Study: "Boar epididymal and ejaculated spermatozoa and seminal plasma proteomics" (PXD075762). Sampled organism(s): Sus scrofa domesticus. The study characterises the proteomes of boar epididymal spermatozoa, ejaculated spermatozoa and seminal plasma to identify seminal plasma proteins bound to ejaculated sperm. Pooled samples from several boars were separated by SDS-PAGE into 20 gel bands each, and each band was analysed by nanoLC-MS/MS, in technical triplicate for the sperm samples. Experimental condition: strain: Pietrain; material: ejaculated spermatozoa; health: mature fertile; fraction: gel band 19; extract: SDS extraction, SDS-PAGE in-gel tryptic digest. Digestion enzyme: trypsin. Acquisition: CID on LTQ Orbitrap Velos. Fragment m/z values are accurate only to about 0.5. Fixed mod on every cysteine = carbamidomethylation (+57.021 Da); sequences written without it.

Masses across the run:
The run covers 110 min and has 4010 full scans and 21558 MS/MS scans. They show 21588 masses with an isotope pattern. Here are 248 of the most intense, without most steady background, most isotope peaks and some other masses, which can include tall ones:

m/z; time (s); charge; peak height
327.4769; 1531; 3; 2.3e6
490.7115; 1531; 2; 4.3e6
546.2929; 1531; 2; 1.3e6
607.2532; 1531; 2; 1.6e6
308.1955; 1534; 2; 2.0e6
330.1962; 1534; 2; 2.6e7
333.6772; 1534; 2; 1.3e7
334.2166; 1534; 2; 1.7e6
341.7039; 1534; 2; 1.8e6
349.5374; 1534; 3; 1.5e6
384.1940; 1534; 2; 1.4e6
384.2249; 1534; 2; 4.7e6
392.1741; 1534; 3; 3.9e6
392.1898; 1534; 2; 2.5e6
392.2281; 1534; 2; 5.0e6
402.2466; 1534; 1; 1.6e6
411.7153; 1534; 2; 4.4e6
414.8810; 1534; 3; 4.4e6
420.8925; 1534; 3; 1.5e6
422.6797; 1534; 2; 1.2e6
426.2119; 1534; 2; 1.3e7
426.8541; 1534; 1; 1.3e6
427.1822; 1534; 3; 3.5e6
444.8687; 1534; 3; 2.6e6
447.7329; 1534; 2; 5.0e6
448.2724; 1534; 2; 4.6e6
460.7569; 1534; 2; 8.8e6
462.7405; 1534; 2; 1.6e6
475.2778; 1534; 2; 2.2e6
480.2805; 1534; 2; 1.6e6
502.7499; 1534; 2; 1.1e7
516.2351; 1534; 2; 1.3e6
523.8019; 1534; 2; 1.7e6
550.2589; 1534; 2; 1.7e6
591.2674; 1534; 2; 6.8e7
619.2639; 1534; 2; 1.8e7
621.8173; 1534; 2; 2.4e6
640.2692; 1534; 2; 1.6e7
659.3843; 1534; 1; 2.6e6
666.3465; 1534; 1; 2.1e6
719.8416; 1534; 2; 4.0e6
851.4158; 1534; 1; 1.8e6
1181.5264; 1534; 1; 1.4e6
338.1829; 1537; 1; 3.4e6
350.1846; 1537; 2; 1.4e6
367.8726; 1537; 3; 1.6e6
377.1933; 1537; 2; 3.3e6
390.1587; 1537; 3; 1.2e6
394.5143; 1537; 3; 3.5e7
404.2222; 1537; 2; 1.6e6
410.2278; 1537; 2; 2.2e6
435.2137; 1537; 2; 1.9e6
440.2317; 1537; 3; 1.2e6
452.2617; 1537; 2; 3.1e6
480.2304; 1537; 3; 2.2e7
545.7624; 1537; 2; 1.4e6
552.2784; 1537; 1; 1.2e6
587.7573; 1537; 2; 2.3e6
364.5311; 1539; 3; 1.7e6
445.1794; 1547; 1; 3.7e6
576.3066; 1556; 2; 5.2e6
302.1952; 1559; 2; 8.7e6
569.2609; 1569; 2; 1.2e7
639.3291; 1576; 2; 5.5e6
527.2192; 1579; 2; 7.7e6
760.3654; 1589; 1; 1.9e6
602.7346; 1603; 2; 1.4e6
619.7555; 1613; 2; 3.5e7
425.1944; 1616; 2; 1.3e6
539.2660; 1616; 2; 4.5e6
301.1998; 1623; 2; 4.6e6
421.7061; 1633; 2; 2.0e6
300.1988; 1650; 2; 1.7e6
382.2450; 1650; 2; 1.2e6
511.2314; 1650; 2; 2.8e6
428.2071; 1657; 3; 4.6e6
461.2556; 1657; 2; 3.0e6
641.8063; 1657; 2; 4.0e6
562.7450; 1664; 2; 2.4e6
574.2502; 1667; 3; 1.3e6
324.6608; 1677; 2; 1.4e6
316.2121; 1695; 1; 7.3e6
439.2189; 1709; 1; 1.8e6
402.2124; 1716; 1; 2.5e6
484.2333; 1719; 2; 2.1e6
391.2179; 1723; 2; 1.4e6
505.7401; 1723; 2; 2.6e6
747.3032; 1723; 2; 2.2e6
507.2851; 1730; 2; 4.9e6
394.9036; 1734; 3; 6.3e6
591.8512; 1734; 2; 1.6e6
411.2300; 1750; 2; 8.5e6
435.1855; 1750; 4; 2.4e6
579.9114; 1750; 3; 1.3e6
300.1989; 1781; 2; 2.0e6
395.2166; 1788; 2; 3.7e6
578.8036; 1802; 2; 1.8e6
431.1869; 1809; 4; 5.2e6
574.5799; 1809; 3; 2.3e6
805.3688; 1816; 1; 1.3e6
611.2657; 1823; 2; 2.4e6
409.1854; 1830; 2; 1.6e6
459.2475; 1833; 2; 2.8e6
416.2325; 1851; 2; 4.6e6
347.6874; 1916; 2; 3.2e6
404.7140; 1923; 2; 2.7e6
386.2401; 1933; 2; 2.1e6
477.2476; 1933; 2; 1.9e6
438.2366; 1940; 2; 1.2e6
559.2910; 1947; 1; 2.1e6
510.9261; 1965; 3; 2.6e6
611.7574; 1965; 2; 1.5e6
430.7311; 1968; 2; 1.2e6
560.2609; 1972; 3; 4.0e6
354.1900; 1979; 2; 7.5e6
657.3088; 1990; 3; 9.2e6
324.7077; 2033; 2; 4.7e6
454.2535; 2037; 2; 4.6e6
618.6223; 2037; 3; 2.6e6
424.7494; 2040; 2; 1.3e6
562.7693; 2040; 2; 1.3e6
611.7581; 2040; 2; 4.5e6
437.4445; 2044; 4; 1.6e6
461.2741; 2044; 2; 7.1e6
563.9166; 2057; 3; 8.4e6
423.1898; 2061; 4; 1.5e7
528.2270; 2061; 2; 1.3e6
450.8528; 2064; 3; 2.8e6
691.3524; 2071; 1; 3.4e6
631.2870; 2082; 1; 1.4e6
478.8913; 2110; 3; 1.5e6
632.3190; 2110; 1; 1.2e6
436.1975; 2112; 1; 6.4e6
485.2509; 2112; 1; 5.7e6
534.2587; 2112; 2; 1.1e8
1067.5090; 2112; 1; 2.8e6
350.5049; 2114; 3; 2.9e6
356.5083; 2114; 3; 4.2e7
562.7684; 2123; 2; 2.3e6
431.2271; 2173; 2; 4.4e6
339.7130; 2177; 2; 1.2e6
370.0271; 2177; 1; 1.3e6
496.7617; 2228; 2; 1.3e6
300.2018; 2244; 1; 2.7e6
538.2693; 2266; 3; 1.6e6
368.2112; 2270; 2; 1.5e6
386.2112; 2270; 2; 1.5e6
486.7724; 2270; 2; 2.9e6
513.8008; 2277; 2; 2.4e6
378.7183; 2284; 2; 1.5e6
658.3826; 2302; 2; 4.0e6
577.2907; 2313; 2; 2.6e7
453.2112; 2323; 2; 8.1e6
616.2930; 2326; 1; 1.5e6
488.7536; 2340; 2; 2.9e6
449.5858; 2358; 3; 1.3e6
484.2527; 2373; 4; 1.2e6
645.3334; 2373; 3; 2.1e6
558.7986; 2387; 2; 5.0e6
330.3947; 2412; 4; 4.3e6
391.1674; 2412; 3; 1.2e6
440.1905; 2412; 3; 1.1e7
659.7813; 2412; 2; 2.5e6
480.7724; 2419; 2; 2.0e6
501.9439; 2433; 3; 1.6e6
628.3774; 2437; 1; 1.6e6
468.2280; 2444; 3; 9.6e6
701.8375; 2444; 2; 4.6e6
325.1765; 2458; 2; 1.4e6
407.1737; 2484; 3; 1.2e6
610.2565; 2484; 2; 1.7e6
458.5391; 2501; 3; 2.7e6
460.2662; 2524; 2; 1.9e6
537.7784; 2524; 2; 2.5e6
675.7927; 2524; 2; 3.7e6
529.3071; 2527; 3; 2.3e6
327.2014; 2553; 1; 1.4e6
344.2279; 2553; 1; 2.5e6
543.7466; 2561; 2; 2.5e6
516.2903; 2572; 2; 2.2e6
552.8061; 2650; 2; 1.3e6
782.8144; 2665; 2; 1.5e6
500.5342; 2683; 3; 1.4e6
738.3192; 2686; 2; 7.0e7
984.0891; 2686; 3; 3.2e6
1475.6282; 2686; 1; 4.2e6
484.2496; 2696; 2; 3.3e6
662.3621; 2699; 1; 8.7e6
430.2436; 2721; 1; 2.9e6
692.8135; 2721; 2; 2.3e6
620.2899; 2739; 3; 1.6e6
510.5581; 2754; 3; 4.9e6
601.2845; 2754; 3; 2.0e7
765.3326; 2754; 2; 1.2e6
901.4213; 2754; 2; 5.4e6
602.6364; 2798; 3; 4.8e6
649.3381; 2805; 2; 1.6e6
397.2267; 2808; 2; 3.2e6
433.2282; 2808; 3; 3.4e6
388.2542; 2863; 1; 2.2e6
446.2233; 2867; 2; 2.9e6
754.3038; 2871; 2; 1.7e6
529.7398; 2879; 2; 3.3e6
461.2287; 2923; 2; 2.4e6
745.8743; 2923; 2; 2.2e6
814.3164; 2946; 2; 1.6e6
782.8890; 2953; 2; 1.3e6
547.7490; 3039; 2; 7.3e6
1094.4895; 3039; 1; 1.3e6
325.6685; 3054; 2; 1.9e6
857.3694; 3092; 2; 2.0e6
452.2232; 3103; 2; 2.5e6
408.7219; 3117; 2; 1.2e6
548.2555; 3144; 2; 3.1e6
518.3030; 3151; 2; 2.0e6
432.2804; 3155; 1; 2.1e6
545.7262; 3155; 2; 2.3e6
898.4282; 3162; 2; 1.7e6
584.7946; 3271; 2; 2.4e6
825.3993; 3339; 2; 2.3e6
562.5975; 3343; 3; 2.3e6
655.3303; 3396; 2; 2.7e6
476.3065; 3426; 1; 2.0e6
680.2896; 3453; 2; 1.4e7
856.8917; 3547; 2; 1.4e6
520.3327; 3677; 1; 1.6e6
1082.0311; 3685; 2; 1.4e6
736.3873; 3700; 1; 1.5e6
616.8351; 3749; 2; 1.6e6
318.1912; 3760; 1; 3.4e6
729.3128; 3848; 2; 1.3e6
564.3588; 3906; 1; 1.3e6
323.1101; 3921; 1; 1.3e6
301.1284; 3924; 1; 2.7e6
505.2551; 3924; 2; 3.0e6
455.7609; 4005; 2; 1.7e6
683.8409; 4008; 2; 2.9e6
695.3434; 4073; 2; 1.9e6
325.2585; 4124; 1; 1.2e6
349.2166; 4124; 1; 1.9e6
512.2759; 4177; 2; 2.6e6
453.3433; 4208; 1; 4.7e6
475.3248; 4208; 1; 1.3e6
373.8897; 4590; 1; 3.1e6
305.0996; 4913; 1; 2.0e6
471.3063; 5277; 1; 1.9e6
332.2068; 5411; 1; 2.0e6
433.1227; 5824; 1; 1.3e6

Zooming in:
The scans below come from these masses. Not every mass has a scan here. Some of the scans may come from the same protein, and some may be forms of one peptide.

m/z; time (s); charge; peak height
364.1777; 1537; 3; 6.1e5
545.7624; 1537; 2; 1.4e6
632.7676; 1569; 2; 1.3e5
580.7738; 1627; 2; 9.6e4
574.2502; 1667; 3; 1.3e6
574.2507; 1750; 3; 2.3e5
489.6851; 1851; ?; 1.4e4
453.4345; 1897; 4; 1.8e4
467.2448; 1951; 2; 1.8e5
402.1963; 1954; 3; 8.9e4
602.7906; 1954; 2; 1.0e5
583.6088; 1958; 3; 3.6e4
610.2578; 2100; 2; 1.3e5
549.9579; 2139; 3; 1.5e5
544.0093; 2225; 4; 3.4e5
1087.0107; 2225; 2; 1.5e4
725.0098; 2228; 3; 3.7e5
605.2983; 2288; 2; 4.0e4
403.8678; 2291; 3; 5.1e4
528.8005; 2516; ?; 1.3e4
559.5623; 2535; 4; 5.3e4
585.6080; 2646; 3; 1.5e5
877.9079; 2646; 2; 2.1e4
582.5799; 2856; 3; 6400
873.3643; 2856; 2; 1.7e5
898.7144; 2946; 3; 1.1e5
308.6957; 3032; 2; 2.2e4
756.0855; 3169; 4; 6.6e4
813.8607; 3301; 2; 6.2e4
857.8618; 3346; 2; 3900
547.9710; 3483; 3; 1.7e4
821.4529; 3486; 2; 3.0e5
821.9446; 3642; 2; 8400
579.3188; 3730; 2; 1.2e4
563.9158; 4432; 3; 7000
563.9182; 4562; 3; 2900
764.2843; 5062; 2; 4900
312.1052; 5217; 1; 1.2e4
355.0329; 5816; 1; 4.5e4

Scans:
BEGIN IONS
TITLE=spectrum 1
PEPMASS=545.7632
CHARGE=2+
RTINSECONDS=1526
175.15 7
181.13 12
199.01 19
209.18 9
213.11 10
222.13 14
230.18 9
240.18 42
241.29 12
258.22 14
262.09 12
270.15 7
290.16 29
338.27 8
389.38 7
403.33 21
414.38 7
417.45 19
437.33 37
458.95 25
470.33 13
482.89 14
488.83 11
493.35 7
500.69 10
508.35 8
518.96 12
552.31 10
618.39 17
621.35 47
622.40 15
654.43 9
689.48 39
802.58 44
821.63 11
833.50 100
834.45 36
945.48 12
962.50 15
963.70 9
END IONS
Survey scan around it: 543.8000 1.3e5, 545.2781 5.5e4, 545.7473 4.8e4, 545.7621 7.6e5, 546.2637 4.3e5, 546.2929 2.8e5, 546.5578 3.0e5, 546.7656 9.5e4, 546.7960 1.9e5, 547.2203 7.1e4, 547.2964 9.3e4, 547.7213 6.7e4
Ions assigned: y1 +R 175.15, y4 +DIW[Dioxidation] 621.35, y6 +PD 833.50, y6++ 417.45, y7 +E 962.50, b2 +KE 258.22, b4 +PD 470.33, b7++ +DIW[Dioxidation] 458.95, y7-NH3 945.48, b2-H2O 240.18, b3-NH3 338.27, a2 230.18, y4 isotope 622.40, y6 isotope 834.45, y7 isotope 963.70
Proposed peptides:
1. KEPDDIW[Dioxidation]R (confidence 85%)

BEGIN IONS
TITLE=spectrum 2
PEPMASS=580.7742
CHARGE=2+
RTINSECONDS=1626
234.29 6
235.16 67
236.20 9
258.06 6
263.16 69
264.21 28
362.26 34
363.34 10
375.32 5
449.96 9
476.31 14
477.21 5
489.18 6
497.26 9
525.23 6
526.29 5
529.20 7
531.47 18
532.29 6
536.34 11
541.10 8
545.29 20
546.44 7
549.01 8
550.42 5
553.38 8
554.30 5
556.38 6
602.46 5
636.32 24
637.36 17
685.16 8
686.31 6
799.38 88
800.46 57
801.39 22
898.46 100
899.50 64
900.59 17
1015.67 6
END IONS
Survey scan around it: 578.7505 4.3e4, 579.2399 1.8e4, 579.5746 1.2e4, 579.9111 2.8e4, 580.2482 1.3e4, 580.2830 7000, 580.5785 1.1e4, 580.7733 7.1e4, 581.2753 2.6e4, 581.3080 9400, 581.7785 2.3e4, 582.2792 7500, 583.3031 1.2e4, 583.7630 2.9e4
Ions assigned: y3 +NNK 375.32, y4 +T 476.31, y5 +C 636.32, y6 +Y 799.38, y7 +V 898.46, y7++ 449.96, y8++ +Y 531.47, b2 +VY 263.16, b3 +V 362.26, b4 +Y 525.23, a2 235.16, b3 isotope 363.34, y4 isotope 477.21, y6 isotope 800.46, y7 isotope 899.50
Proposed peptides:
1. VYVYCTNNK (confidence 99%)

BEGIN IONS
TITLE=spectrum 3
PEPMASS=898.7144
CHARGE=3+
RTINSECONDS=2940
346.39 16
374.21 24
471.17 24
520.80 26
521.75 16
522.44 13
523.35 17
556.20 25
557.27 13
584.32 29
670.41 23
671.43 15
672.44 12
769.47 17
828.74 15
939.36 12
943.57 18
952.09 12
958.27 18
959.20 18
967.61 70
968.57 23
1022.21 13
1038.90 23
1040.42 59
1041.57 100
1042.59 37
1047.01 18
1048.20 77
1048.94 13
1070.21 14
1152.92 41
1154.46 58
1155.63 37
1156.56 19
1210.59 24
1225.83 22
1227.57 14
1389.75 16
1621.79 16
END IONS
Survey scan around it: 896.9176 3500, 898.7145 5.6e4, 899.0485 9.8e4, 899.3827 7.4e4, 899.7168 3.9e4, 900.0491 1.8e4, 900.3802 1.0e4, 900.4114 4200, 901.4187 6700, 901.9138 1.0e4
Ions assigned: y4 523.35, y5 +F 670.41, y7 +CI 943.57, y8 +P 1040.42, y8++ 520.80, y9 +N 1154.46, y10 +A 1225.83, y16++ 939.36, y17++ +G 967.61, y20++ +PIC 1152.92, y3-NH3 346.39, b3-NH3 374.21, b4-NH3 471.17, b5-NH3 584.32, y9 isotope 1155.63
Proposed peptides:
1. QM[Oxidation]DPICGTN[Deamidated]GKSYANPCIFCSEK (confidence 70%)
2. QM[Oxidation]DPICGTNGKSYAN[Deamidated]PCIFCSEK (confidence 10%)
3. EM[Oxidation]DPICGTNGKSYANPCIFCSEK (confidence 5%)

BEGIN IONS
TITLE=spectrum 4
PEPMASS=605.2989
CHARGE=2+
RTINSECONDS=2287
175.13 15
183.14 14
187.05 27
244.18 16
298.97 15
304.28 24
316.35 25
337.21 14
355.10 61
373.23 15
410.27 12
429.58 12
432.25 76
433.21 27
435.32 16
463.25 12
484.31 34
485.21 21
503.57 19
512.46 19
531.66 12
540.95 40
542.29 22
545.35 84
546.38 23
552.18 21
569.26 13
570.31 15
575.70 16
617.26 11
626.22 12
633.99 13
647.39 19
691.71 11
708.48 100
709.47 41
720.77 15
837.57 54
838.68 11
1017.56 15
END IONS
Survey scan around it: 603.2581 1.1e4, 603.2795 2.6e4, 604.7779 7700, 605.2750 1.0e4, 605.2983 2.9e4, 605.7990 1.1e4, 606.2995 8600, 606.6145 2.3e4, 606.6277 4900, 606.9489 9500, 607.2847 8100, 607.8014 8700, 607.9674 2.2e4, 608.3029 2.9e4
Ions assigned: y1 +R 175.13, y2 +E 304.28, y3 +K 432.25, y4 +L 545.35, y5 +Y 708.48, y6 +E 837.57, y7++ +W 512.46, y8++ +G 540.95, b2 +EG 187.05, b3 +W 373.23, b4-H2O 484.31, b5-H2O 647.39, b8-H2O 1017.56, b3-H2O or y5++ 355.10, y3 isotope 433.21, y4 isotope 546.38, y5 isotope 709.47, y6 isotope 838.68
Proposed peptides:
1. EGWEYLKER (confidence 99%)

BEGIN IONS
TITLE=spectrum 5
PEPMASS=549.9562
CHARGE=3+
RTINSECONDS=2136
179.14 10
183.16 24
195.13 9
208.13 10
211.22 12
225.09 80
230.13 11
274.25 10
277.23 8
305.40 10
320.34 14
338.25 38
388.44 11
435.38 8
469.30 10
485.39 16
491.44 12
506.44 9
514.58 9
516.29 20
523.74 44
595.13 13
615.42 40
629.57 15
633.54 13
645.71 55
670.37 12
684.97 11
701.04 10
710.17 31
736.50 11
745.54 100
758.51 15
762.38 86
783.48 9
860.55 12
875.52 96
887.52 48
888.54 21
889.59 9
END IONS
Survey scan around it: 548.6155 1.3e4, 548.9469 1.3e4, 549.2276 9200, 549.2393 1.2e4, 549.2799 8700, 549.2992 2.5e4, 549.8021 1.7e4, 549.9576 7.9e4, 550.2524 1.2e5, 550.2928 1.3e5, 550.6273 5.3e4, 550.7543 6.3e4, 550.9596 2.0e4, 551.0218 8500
Ions assigned: y5 633.54, y8 +GGI 860.55, y11++ +VTK 595.13, y12++ +T 645.71, y13++ +E 710.17, y14++ +A 745.54, b3 +SAA 230.13, y4-NH3 469.30, y13-H2O++ 701.04, y14-H2O++ 736.50, b13-H2O++ 629.57
Proposed peptides:
1. SAAETVTKGGIM[Oxidation]LPEK (confidence 35%)

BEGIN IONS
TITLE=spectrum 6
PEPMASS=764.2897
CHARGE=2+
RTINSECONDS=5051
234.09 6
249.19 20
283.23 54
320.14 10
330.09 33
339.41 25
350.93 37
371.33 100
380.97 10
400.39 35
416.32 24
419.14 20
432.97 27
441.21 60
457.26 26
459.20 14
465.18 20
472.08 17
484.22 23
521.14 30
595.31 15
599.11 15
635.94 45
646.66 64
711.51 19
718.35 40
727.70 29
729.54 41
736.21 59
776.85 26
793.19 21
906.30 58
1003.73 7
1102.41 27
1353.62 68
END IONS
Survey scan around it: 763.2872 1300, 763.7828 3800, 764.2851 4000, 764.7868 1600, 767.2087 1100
Ions assigned: no ion series assigned
Proposed peptides: no peptide assigned

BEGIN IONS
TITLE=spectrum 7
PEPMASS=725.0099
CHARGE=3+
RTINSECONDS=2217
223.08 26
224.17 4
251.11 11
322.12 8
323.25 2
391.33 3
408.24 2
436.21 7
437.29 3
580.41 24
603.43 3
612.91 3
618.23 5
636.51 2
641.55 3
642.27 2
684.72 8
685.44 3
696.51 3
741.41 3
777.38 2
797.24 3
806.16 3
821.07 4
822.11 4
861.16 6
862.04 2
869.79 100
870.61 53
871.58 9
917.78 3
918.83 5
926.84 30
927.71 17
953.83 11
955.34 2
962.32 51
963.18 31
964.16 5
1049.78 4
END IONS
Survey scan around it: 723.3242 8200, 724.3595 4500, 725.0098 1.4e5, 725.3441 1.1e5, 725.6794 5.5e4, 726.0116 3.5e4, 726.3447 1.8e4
Ions assigned: y5 603.43, y13++ 821.07, y14++ +P 869.79, y14+++ 580.41, y15++ +N 926.84, y16++ +A 962.32, b2 +SY 251.11, b3 +A 322.12, b4 +N 436.21, a2 223.08, b4 isotope 437.29
Proposed peptides:
1. SYANPCIFCSEKLGRNEK (confidence 90%)

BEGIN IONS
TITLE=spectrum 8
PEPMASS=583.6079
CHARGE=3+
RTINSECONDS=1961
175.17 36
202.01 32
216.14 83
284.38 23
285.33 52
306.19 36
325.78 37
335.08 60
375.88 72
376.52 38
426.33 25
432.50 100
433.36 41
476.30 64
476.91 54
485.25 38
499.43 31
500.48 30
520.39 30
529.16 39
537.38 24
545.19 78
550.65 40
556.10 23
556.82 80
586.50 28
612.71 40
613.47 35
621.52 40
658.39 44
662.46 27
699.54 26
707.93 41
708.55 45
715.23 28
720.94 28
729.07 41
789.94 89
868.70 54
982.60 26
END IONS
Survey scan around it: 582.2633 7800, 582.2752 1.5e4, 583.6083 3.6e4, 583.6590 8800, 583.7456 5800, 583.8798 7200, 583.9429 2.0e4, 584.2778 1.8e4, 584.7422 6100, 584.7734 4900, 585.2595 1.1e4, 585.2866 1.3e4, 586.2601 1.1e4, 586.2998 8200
Relative to scan 4, this peptide measures about 539.22 Da heavier. The peaks in common include scan 4's y1, y3, y4 and y5.
Ions assigned: y1 +R 175.17, y3 +KE 432.50, y4 +L 545.19, y5 +Y 708.55, y8++ +GW[Dioxidation]E 556.82, y9++ +E 621.52, y11++ +SK 729.07, y3 isotope 433.36
Proposed peptides:
1. EYSKEGW[Dioxidation]EYLKER (confidence 85%)

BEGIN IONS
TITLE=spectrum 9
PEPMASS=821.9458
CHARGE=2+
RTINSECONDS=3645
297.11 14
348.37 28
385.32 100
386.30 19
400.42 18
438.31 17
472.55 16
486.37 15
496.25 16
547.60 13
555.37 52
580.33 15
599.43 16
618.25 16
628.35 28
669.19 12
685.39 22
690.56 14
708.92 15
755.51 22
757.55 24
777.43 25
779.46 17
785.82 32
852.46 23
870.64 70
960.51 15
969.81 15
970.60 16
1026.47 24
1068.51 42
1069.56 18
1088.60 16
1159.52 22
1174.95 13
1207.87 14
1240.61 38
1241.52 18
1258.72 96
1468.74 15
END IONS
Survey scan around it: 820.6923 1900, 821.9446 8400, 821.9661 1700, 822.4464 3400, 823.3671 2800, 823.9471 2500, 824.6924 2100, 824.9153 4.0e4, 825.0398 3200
Ions assigned: y3 +PIR 385.32, y5 +GI 555.37, y7 +AE 755.51, y8 +N[Deamidated] 870.64, y10 +VV 1068.51, b11 1088.60, b13 +GI 1258.72, b15 +PI 1468.74, y8-H2O 852.46, y11-H2O++ 599.43, b13-H2O 1240.61, y3 isotope 386.30, y10 isotope 1069.56, b13-H2O isotope 1241.52
Proposed peptides:
1. GVIGTM[Oxidation]VVN[Deamidated]AEGIPIR (confidence 80%)

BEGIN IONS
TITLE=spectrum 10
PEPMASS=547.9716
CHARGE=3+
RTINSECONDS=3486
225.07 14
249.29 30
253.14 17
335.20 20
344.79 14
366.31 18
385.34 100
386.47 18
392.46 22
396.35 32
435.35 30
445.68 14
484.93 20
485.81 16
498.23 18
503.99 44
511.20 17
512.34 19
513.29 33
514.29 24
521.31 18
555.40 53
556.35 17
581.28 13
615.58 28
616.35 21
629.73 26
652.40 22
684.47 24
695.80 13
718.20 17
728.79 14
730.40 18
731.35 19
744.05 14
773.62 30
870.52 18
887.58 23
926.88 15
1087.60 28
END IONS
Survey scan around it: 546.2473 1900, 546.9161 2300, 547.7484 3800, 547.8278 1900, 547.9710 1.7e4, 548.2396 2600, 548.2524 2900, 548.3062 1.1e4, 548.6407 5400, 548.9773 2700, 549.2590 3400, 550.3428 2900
Ions assigned: y3 +PIR 385.34, y5 +GI 555.40, y6 +E 684.47, y9++ +VNA 484.93, b8 773.62, b9 +N 887.58, b11 +AE 1087.60, b13++ +GI 629.73, b9-NH3 870.52, y8++ or b9-H2O++ 435.35, y3 isotope 386.47, y5 isotope 556.35
Proposed peptides:
1. GVIGTM[Oxidation]VVNAEGIPIR (confidence 90%)

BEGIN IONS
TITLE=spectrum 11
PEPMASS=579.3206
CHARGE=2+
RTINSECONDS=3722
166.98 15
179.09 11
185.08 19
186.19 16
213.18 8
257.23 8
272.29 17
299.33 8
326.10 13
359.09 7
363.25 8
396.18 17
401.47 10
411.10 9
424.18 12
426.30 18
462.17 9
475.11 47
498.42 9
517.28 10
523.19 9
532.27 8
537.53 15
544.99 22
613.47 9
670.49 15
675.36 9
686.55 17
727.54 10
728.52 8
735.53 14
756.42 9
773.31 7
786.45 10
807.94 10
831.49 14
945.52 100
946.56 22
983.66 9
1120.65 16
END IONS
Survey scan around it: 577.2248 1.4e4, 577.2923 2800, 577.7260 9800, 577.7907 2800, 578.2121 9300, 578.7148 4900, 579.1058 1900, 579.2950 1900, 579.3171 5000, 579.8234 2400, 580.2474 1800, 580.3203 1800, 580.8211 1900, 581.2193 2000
Ions assigned: y2 +PR 272.29, y4 +LL 498.42, y5 +D 613.47, y6 +W[Dioxidation] 831.49, y8 +GG 945.52, b2 +IV 213.18, b7 773.31, b9 +LP 983.66, a2 185.08, a4 299.33, a5 517.28, y8 isotope 946.56
Proposed peptides:
1. IVGGW[Dioxidation]DLLPR (confidence 90%)

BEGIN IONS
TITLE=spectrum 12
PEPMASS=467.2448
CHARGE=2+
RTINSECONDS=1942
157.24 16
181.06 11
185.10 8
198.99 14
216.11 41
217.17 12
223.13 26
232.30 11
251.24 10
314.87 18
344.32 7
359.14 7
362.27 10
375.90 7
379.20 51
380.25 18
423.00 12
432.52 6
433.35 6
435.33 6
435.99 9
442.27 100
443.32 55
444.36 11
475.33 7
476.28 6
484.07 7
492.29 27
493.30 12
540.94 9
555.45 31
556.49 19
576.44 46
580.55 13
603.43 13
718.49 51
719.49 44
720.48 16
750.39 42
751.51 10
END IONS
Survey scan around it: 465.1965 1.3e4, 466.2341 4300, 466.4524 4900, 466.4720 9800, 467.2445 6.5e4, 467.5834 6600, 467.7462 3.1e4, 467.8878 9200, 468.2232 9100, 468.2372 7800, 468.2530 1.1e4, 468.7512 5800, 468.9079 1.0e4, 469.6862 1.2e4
Ions assigned: y2 +GR 232.30, y4 +PL 442.27, y5 +L 555.45, y6 +M[Dioxidation] 718.49, b2 +SQ 216.11, b3 +M[Dioxidation] 379.20, b4 +L 492.29, y1-H2O 157.24, b3-NH3 362.27, b4-NH3 475.33, b3 isotope 380.25, b4 isotope 493.30
Proposed peptides:
1. SQM[Dioxidation]LPLGR (confidence 90%)

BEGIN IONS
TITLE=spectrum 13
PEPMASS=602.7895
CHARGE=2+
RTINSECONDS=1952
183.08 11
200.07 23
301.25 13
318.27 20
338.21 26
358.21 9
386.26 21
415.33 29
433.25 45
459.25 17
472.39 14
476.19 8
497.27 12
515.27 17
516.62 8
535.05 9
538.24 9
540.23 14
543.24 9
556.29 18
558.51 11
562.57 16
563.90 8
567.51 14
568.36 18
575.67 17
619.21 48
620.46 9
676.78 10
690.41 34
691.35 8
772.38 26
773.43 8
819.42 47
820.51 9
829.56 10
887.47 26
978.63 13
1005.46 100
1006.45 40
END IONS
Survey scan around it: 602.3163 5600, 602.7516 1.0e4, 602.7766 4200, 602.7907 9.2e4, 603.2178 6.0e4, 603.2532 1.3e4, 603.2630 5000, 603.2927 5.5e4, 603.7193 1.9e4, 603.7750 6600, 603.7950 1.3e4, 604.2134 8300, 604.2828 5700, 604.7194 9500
Ions assigned: y3 +GNK 318.27, y4 +N[Deamidated] 433.25, y5 +W 619.21, y6 +A 690.41, y7 +E 819.42, y8 +W 1005.46, y9++ +K 567.51, b2 +AK 200.07, b3 +W 386.26, b4 +E 515.27, b6 +AW 772.38, b7 +N[Deamidated] 887.47, b2-NH3 183.08, b4-H2O 497.27, b5-H2O 568.36, a3 358.21, y6 isotope 691.35, b6 isotope 773.43, y7 isotope 820.51, y8 isotope 1006.45
Proposed peptides:
1. AKWEAWN[Deamidated]GNK (confidence 98%)

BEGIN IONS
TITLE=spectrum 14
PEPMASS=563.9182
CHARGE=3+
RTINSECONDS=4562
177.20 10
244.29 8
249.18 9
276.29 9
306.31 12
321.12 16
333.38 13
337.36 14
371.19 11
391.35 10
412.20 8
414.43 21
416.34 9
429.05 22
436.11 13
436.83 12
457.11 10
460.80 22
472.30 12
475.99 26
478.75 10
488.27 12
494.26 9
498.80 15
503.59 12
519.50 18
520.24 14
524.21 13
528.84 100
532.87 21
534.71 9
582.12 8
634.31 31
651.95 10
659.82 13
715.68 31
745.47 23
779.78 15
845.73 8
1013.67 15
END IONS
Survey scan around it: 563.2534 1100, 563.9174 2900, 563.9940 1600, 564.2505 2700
Ions assigned: y3 +HCR 472.30, y5 +WG 715.68, y8++ +FGH 528.84, y10++ +FD 659.82, b2 +NE 244.29, b4 +KF 519.50, b5 +D 634.31, b8++ +FGH 488.27, b6++ or y9+++ 391.35
Proposed peptides:
1. NEKFDFGHWGHCR (confidence 65%)

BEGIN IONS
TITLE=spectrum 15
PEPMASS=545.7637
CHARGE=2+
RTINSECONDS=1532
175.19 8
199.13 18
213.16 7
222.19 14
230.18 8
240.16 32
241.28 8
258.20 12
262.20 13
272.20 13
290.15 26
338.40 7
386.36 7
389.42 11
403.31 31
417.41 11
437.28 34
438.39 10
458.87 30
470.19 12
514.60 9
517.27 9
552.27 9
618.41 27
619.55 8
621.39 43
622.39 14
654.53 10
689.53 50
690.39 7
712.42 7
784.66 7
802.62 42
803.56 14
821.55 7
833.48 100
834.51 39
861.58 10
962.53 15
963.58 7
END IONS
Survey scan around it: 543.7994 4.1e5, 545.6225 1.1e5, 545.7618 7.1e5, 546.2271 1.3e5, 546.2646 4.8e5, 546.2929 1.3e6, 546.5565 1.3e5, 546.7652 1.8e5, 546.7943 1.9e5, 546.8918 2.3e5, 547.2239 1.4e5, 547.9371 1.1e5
Same precursor as scan 1 and at about the same time. Shared peaks include scan 1's b2, b4, b7++, y1, y4, y6, y6++ and y7.
Ions assigned: y1 +R 175.19, y4 +DIW[Dioxidation] 621.39, y6 +PD 833.48, y6++ 417.41, y7 +E 962.53, b2 +KE 258.20, b4 +PD 470.19, b7++ +DIW[Dioxidation] 458.87, b2-H2O 240.16, b3-NH3 338.40, a2 230.18, y4 isotope 622.39, y6 isotope 834.51, y7 isotope 963.58
Proposed peptides:
1. KEPDDIW[Dioxidation]R (confidence 80%)

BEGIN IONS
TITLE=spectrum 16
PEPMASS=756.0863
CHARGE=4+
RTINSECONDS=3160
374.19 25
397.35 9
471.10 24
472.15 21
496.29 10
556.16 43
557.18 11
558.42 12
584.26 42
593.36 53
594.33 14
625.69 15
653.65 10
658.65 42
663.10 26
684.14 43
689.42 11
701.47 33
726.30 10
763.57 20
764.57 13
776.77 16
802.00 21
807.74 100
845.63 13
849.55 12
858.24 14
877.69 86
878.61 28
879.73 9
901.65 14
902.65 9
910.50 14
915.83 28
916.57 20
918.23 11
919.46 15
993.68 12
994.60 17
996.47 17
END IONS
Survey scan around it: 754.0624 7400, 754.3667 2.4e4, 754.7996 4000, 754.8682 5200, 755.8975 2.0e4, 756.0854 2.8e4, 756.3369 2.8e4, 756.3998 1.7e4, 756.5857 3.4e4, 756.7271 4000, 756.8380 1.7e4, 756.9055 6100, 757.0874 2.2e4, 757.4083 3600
Ions assigned: y6 689.42, y7 +C 849.55, y8 +F 996.47, y11++ +PCI 684.14, y13++ +AN 776.77, y14++ +Y 858.24, y15++ +S 901.65, y17+++ +GK 663.10, y18+++ +N[Deamidated] 701.47, y21+++ +CGT 807.74, y23+++ +PI 877.69, b8 919.46, b3-NH3 374.19, b4-NH3 471.10, b13-H2O++ 726.30, b5-NH3 or y5-H2O 584.26
Proposed peptides:
1. QM[Oxidation]DPICGTN[Deamidated]GKSYANPCIFCSEKGLR at M+1 (confidence 45%)
2. QM[Oxidation]DPICGTNGKSYAN[Deamidated]PCIFCSEKGLR at M+1 (confidence 35%)

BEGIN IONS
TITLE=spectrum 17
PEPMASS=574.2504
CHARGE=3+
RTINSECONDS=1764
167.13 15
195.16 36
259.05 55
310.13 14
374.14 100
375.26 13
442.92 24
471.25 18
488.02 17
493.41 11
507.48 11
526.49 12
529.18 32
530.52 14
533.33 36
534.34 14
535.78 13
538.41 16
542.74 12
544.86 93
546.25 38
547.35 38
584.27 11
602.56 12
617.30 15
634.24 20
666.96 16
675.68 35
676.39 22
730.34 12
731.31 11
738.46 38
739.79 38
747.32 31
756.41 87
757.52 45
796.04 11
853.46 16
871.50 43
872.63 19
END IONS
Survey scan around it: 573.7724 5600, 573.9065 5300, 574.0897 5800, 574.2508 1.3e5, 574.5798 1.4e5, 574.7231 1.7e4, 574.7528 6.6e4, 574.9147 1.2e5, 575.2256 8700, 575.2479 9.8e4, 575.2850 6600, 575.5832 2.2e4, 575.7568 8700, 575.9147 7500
Ions assigned: y4 529.18, y5 +W[Dioxidation] 747.32, y5++ 374.14, y6++ +H 442.92, y7++ +G 471.25, y8++ +F 544.86, y9++ +D 602.56, y10++ +F 675.68, y11++ +K 739.79, b8++ 488.02, y5-NH3 730.34, y10-H2O++ 666.96
Proposed peptides:
1. NQKFDFGHW[Dioxidation]GHCR (confidence 90%)

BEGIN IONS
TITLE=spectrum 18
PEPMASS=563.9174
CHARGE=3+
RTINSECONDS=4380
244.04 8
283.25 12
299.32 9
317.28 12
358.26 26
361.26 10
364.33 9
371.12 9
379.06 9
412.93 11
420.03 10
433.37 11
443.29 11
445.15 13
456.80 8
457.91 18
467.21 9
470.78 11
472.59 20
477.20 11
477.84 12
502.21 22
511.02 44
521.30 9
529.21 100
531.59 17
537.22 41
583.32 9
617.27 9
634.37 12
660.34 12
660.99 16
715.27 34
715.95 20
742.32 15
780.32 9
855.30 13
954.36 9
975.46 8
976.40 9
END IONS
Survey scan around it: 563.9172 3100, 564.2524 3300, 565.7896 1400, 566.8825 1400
Ions assigned: y4 529.21, y5 +W 715.27, y5++ 358.26, b2 +NE 244.04, b5 +KFD 634.37, b7++ +FG 420.03, b8 +H 975.46, b4-NH3 502.21, b5-NH3 617.27
Proposed peptides:
1. NEKFDFGHWGHCR (confidence 60%)

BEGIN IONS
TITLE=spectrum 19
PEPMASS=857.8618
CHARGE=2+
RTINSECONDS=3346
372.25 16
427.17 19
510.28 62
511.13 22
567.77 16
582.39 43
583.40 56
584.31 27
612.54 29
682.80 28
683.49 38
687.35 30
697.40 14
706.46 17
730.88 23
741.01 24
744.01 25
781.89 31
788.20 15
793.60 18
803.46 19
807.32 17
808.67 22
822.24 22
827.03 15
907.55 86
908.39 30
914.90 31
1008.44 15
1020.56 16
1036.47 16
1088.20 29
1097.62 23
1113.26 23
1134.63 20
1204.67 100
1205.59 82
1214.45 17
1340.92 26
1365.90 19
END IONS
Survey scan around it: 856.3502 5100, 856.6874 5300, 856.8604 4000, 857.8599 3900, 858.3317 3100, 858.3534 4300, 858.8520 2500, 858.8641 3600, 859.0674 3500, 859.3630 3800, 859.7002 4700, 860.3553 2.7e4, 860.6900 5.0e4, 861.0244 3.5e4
Ions assigned: y5 697.40, y10 1205.59, y11++ +C 683.49, b3 +YWC 510.28, b5 +PV 706.46, b6 +T 807.32, b3 isotope 511.13
Proposed peptides:
1. YWCPVTPNYDQ[Deamidated]DR (confidence 50%)
2. YWCPVTPN[Deamidated]YDQDR (confidence 10%)
Same sequence; the site is what is uncertain.

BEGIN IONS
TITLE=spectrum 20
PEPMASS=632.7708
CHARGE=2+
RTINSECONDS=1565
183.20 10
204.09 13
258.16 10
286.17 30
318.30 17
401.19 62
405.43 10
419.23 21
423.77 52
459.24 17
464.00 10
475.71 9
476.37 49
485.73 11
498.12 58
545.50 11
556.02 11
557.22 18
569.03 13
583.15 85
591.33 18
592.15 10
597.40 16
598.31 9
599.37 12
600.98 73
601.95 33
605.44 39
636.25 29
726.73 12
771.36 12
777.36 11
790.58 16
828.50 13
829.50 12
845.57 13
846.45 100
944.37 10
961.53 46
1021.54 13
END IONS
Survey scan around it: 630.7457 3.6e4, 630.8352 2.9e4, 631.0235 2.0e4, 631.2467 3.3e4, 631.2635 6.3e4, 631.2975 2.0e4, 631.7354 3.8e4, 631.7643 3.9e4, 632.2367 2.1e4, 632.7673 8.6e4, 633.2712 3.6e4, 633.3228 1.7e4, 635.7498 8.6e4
Ions assigned: y2 +GK 204.09, y3 +N 318.30, y5 +GT 476.37, y6 +C 636.25, y8 +PI 846.45, y8++ 423.77, y9 +D 961.53, b2-H2O 286.17, b3-H2O 401.19, b6-H2O 771.36, b3 or y4 419.23
Proposed peptides:
1. [Formyl]-QM[Oxidation]DPICGTNGK (confidence 85%)

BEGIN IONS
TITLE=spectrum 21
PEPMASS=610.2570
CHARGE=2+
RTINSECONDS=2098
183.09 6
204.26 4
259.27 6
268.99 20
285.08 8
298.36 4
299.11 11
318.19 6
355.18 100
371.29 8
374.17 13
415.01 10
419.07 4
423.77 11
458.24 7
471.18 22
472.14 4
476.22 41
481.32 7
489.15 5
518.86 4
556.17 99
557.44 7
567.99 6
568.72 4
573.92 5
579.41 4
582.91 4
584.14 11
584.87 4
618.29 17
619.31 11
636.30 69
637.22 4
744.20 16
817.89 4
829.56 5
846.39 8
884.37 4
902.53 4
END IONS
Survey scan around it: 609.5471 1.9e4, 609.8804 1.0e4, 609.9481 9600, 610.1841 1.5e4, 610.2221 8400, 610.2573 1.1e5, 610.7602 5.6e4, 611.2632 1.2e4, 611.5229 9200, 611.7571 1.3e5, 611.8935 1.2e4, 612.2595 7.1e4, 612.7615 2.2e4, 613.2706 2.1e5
Against scan 20, the neutral mass is about 45.03 Da lighter. Recurring here: that scan's y2, y3, y5, y6, y8 and y8++.
Ions assigned: y2 +GK 204.26, y3 +N 318.19, y5 +GT 476.22, y6 +C 636.30, y8 +PI 846.39, y8++ 423.77, y9++ +D 481.32, b3 +[Gln->pyro-Glu]-QM[Oxidation]D 374.17, b4 +P 471.18, b5 +I 584.14, b6 +C 744.20, y5-H2O 458.24, y6-H2O 618.29, y8-H2O++ 415.01, b8-H2O 884.37, b4 isotope 472.14, y6 isotope 637.22
Proposed peptides:
1. [Gln->pyro-Glu]-QM[Oxidation]DPICGTNGK (confidence 99%)

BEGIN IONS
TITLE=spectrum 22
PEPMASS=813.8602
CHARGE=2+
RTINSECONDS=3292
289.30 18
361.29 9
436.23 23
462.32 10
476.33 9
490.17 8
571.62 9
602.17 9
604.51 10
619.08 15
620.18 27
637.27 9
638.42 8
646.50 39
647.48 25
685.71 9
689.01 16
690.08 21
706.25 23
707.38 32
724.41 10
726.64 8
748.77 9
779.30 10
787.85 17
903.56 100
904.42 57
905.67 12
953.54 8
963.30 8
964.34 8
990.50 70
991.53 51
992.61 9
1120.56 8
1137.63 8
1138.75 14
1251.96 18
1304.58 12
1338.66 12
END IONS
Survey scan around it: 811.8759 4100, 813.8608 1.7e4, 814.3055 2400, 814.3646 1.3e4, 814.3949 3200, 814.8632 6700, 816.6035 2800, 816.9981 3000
Ions assigned: y2 +NR 289.30, y3 +F 436.23, y5 +PL 646.50, y7 +PC 903.56, y8 +S 990.50, y9 +F 1137.63, b5 490.17, b6 +F 637.27, b7 +S 724.41, b12 1338.66, y9-NH3 1120.56, b6-NH3 620.18, b7-NH3 707.38, a5 462.32, a9 953.54, y7 isotope 904.42, y8 isotope 991.53
Proposed peptides:
1. GGTCNFSPCPLFNR (confidence 99%)

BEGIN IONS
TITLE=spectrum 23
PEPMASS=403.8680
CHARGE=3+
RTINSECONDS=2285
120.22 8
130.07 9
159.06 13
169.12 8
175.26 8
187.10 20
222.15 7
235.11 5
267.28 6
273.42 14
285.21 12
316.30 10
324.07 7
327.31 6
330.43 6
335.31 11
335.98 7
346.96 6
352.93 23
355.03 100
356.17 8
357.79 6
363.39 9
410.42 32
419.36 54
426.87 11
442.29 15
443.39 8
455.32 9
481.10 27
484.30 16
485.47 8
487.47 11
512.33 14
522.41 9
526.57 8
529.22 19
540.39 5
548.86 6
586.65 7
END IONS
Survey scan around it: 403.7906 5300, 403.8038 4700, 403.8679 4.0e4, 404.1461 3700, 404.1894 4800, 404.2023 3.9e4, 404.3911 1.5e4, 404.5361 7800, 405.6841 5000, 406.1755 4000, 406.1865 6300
The same neutral mass as scan 4, at another charge and at about the same time. Recurring here: that scan's b2, y1 and y7++.
Ions assigned: y1 +R 175.26, y4++ +LKE 273.42, y5++ +Y 355.03, y6++ +E 419.36, y7++ +W 512.33, b2 +EG 187.10, y6-H2O++ 410.42, b2-H2O 169.12, imm W 159.06
Proposed peptides:
1. EGWEYLKER (confidence 99%)

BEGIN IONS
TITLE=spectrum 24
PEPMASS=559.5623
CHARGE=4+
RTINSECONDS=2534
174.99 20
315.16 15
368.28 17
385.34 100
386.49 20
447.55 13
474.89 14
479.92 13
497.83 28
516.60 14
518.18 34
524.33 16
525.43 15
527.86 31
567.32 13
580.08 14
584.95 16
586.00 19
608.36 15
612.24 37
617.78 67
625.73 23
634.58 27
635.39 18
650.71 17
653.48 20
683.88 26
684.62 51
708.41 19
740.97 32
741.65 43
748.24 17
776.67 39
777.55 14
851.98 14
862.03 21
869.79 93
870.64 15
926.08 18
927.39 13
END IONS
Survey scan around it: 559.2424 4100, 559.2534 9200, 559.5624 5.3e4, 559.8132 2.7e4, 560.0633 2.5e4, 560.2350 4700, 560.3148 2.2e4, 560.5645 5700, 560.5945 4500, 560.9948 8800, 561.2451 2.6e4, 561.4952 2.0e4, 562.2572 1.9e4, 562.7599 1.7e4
Relative to scan 10, the neutral mass is about 593.33 Da heavier. Recurring here: that scan's y3 and y6. Shifted by that mass, divided by the ion's charge: that scan's b13++ to 926.08 (b18++ here).
Ions assigned: y3 +PIR 385.34, y6 +EGI 684.62, y20+++ 708.41, b11++ 584.95, b12++ +V 634.58, b13++ +V 683.88, b14++ +N 740.97, b15++ +A 776.67, b15+++ 518.18, b18++ +EGI 926.08, b18+++ 617.78, y3-NH3 368.28, b17++ or y8 869.79, y3 isotope 386.49
Proposed peptides:
1. IQSHKGVIGTM[Oxidation]VVNAEGIPIR (confidence 65%)
2. IQSH[Oxidation]KGVIGTMVVNAEGIPIR (confidence 5%)
Same sequence; the site is what is uncertain.

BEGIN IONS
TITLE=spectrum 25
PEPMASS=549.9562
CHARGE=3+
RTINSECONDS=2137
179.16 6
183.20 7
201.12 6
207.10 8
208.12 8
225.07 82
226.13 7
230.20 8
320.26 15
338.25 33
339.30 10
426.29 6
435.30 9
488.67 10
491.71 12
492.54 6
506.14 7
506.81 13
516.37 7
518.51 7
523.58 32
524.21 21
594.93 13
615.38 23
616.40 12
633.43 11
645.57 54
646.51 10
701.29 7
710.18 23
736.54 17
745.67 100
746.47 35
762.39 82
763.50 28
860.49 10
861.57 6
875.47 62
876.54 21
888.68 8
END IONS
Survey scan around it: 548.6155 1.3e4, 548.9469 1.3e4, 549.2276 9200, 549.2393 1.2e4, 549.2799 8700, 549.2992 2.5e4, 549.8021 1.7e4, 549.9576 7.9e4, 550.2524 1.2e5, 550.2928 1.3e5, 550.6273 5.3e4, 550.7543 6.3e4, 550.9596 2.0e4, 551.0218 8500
Ions assigned: y5 633.43, y8 +GGI 860.49, y11++ +VTK 594.93, y12++ +T 645.57, y13++ +E 710.18, y14++ +A 745.67, b3 +SAA 230.20, y5-H2O 615.38, y14-H2O++ 736.54, y5-H2O isotope 616.40, y8 isotope 861.57
Proposed peptides:
1. SAAETVTKGGIM[Oxidation]LPEK (confidence 35%)

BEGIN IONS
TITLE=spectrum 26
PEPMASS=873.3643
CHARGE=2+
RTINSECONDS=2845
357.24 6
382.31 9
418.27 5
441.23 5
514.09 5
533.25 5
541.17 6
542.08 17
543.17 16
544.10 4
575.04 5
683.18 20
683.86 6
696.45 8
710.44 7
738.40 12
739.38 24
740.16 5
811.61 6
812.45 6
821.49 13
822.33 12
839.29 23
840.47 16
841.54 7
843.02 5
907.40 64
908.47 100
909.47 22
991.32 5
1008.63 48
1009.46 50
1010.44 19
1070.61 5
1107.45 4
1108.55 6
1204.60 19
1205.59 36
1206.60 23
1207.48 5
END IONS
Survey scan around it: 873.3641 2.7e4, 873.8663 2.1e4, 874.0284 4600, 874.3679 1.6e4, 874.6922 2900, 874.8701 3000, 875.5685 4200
Ions assigned: y3 +QDR 418.27, y4 +D 533.25, y5 +Y 696.45, y7 +PN 907.40, y8 +T 1008.63, y9 +V 1107.45, y10 +P 1204.60, y11++ +C 683.18, b2 +YW[Dioxidation] 382.31, b3 +C 542.08, b5 +PV 738.40, b6 +T 839.29, b6-H2O 821.49, a3 514.09, a5 710.44, b6 isotope 840.47
Proposed peptides:
1. YW[Dioxidation]CPVTPNYDQDR (confidence 90%)

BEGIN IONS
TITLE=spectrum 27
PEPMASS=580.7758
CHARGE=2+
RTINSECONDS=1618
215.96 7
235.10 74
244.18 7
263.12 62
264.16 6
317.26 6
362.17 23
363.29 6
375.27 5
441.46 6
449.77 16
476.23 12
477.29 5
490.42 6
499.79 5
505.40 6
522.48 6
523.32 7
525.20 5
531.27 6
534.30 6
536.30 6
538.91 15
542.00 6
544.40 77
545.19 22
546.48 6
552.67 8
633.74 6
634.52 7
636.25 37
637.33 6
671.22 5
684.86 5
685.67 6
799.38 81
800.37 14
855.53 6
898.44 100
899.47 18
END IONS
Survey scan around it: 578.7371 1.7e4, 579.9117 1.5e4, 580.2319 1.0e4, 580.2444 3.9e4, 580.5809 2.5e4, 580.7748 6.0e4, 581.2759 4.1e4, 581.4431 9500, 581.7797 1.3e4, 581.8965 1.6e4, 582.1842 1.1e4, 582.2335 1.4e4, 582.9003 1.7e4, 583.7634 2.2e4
The same precursor as scan 2 and at about the same time. The peaks in common include that scan's b4, y3, y4, y5, y6, y7, y7++ and y8++.
Ions assigned: y3 +NNK 375.27, y4 +T 476.23, y5 +C 636.25, y6 +Y 799.38, y7 +V 898.44, y7++ 449.77, y8++ +Y 531.27, b2 +VY 263.12, b3 +V 362.17, b4 +Y 525.20, y2-NH3 244.18, a2 235.10, b3 isotope 363.29, y4 isotope 477.29, y5 isotope 637.33, y6 isotope 800.37, y7 isotope 899.47
Proposed peptides:
1. VYVYCTNNK (confidence 99%)

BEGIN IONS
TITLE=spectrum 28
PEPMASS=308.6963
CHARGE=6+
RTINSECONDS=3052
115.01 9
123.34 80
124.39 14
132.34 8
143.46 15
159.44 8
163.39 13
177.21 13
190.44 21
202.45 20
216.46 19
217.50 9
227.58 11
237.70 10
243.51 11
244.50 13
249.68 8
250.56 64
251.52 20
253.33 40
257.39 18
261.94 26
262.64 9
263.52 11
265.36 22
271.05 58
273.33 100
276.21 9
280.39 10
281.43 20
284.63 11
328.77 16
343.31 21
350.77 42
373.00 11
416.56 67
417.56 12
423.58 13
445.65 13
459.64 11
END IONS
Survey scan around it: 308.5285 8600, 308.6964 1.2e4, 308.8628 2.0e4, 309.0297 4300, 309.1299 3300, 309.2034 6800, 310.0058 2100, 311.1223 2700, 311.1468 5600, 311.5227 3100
Ions assigned: no ion series assigned
Proposed peptides: no confident match

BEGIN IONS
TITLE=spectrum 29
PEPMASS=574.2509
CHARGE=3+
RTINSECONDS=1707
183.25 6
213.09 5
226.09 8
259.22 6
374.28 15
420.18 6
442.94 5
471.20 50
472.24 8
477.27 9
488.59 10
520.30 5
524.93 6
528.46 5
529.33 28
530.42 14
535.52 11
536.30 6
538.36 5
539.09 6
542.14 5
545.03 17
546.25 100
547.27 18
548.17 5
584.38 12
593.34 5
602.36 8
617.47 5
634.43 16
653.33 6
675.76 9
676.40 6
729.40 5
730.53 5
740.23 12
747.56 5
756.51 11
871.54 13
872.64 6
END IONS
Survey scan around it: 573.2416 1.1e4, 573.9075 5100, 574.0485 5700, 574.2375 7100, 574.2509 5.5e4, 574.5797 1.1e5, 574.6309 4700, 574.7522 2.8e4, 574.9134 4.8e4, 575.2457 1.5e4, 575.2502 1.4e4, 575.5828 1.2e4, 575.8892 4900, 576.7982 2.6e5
The same precursor as scan 17. The peaks in common include scan 17's y4, y5++, y6++, y7++, y8++, y9++, y10++ and y11++.
Ions assigned: y4 529.33, y5++ +W[Dioxidation] 374.28, y6++ +H 442.94, y7++ +G 471.20, y8++ +F 545.03, y9++ +D 602.36, y10++ +F 675.76, y11++ +K 740.23, y9-H2O++ 593.34, b2-NH3 226.09
Proposed peptides:
1. NQKFDFGHW[Dioxidation]GHCR (confidence 90%)

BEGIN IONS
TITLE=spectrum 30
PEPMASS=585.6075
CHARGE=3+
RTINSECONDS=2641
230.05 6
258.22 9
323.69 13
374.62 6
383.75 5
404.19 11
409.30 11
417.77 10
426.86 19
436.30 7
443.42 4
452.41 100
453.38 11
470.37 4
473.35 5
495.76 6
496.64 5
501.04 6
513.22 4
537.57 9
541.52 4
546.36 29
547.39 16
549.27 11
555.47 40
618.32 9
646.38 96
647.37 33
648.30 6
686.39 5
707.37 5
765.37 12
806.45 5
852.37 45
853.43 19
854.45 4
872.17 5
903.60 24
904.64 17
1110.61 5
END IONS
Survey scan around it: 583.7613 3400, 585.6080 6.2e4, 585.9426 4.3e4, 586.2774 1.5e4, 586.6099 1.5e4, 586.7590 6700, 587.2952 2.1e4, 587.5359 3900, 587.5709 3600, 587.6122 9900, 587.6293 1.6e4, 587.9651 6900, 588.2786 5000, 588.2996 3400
Against scan 22, this peptide measures about 128.09 Da heavier. Recurring here: scan 22's y3, y5 and y7. Moved by the same mass: scan 22's b5 to 618.32 (b6 here), b6 to 765.37 (b7 here), b7 to 852.37 (b8 here).
Ions assigned: y3 +FNR 436.30, y4 +L 549.27, y5 +P 646.38, y5++ 323.69, y6 +C 806.45, y6++ 404.19, y7 +P 903.60, y7++ 452.41, y8++ +S 495.76, b6 618.32, b7 +F 765.37, b8 +S 852.37, b8++ 426.86, b10++ +PC 555.47, b8-H2O++ 417.77, b10-H2O++ 546.36, y5 isotope 647.37, b8 isotope 853.43, y7 isotope 904.64
Proposed peptides:
1. KGGTCNFSPCPLFNR (confidence 99%)

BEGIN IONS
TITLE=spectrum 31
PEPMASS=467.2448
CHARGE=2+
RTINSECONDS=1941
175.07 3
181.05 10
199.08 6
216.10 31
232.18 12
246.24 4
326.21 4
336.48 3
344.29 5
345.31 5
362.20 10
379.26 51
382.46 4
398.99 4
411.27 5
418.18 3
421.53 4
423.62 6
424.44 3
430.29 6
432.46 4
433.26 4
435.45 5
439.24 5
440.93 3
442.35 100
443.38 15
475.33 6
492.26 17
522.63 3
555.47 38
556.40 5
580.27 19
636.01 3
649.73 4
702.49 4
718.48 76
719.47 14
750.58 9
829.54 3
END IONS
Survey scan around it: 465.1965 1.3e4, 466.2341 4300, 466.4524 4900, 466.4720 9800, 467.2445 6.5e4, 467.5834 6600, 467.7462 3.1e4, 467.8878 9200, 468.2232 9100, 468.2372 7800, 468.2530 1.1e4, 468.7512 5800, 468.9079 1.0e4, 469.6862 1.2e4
Same precursor as scan 12 and at about the same time. The peaks in common include scan 12's b2, b3, b4, y2, y4, y5 and y6.
Ions assigned: y1 +R 175.07, y2 +G 232.18, y3 +L 345.31, y4 +P 442.35, y5 +L 555.47, y6 +M[Dioxidation] 718.48, b2 +SQ 216.10, b3 +M[Dioxidation] 379.26, b4 +L 492.26, b6 +PL 702.49, y7-NH3 829.54, b2-NH3 199.08, b3-NH3 362.20, b4-NH3 475.33, y4 isotope 443.38, y5 isotope 556.40, y6 isotope 719.47
Proposed peptides:
1. SQM[Dioxidation]LPLGR (confidence 90%)

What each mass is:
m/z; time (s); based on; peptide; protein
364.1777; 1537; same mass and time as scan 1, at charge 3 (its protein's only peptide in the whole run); KEPDDIW[Dioxidation]R; FAM179B (rests on one peptide)
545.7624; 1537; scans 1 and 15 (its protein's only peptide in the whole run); KEPDDIW[Dioxidation]R; FAM179B (rests on one peptide)
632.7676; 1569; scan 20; [Formyl]-QM[Oxidation]DPICGTNGK; Seminal plasma acrosin inhibitor A1 (P00999)
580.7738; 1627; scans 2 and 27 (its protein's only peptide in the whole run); VYVYCTNNK; DEFB123 (rests on one peptide)
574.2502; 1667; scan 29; NQKFDFGHW[Dioxidation]GHCR; Seminal plasma acrosin inhibitor A1 (P00999)
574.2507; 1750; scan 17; NQKFDFGHW[Dioxidation]GHCR; Seminal plasma acrosin inhibitor A1 (P00999)
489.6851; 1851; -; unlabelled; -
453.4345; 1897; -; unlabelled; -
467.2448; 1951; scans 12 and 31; SQM[Dioxidation]LPLGR; SPESP1
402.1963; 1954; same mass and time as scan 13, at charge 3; AKWEAWN[Deamidated]GNK; Diazepam-binding inhibitor-like 5 (A0A4X1U377)
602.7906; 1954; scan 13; AKWEAWN[Deamidated]GNK; Diazepam-binding inhibitor-like 5 (A0A4X1U377)
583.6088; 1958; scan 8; EYSKEGW[Dioxidation]EYLKER; MICOS13
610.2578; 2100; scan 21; [Gln->pyro-Glu]-QM[Oxidation]DPICGTNGK; Seminal plasma acrosin inhibitor A1 (P00999)
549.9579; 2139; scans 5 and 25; SAAETVTKGGIM[Oxidation]LPEK (only a guess); 10 kDa heat shock protein, mitochondrial (A0A8D1CMS5), if the peptide is right
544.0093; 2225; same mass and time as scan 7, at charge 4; SYANPCIFCSEKLGRNEK; Sperm-associated acrosin inhibitor (P26461)
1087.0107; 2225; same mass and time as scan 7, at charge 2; SYANPCIFCSEKLGRNEK; Sperm-associated acrosin inhibitor (P26461)
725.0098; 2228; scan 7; SYANPCIFCSEKLGRNEK; Sperm-associated acrosin inhibitor (P26461)
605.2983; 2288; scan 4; EGWEYLKER; MICOS13
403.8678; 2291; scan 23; EGWEYLKER; MICOS13
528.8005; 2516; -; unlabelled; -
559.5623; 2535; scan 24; IQSHKGVIGTM[Oxidation]VVNAEGIPIR (uncertain); DYNLRB2, if the peptide is right
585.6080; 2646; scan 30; KGGTCNFSPCPLFNR; DEFB1
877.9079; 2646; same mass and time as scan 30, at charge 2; KGGTCNFSPCPLFNR; DEFB1
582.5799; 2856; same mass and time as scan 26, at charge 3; YW[Dioxidation]CPVTPNYDQDR; Seminal plasma protein pB1 (P80964)
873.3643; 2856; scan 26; YW[Dioxidation]CPVTPNYDQDR; Seminal plasma protein pB1 (P80964)
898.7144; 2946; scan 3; QM[Oxidation]DPICGTN[Deamidated]GKSYANPCIFCSEK (uncertain); Seminal plasma acrosin inhibitor A1 (P00999), if the peptide is right
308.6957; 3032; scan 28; unlabelled; -
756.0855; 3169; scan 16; QM[Oxidation]DPICGTN[Deamidated]GKSYANPCIFCSEKGLR at M+1 (only a guess); Seminal plasma acrosin inhibitor A1 (P00999), if the peptide is right
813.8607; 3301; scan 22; GGTCNFSPCPLFNR; DEFB1
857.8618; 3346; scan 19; YWCPVTPNYDQ[Deamidated]DR (uncertain); Seminal plasma protein pB1 (P80964), if the peptide is right
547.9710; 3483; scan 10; GVIGTM[Oxidation]VVNAEGIPIR; DYNLRB2
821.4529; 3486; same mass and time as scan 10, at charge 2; GVIGTM[Oxidation]VVNAEGIPIR; DYNLRB2
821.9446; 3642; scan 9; GVIGTM[Oxidation]VVN[Deamidated]AEGIPIR (uncertain); DYNLRB2, if the peptide is right
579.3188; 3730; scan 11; IVGGW[Dioxidation]DLLPR; IL4I1
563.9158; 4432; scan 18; NEKFDFGHWGHCR (uncertain); Sperm-associated acrosin inhibitor (P26461), if the peptide is right
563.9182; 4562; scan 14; NEKFDFGHWGHCR (uncertain); Sperm-associated acrosin inhibitor (P26461), if the peptide is right
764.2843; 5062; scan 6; unlabelled; -
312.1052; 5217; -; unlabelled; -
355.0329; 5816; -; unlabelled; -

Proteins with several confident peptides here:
- Scans 4, 8 and 23: 2 peptides of MICOS complex subunit MIC13 (MICOS13, A1XQR7). These scans cover residues 104-116 of its 118 residues.
- Scans 17, 20, 21 and 29: 2 peptides of Seminal plasma acrosin inhibitor A1 (P00999). These scans cover residues 20-30 and 46-58 of its 65 residues. Scans 3 and 16 may belong here too.
- Scans 22 and 30: 2 peptides of Beta-defensin 1 (DEFB1, Q6R953). These scans cover residues 40-54 of its 69 residues.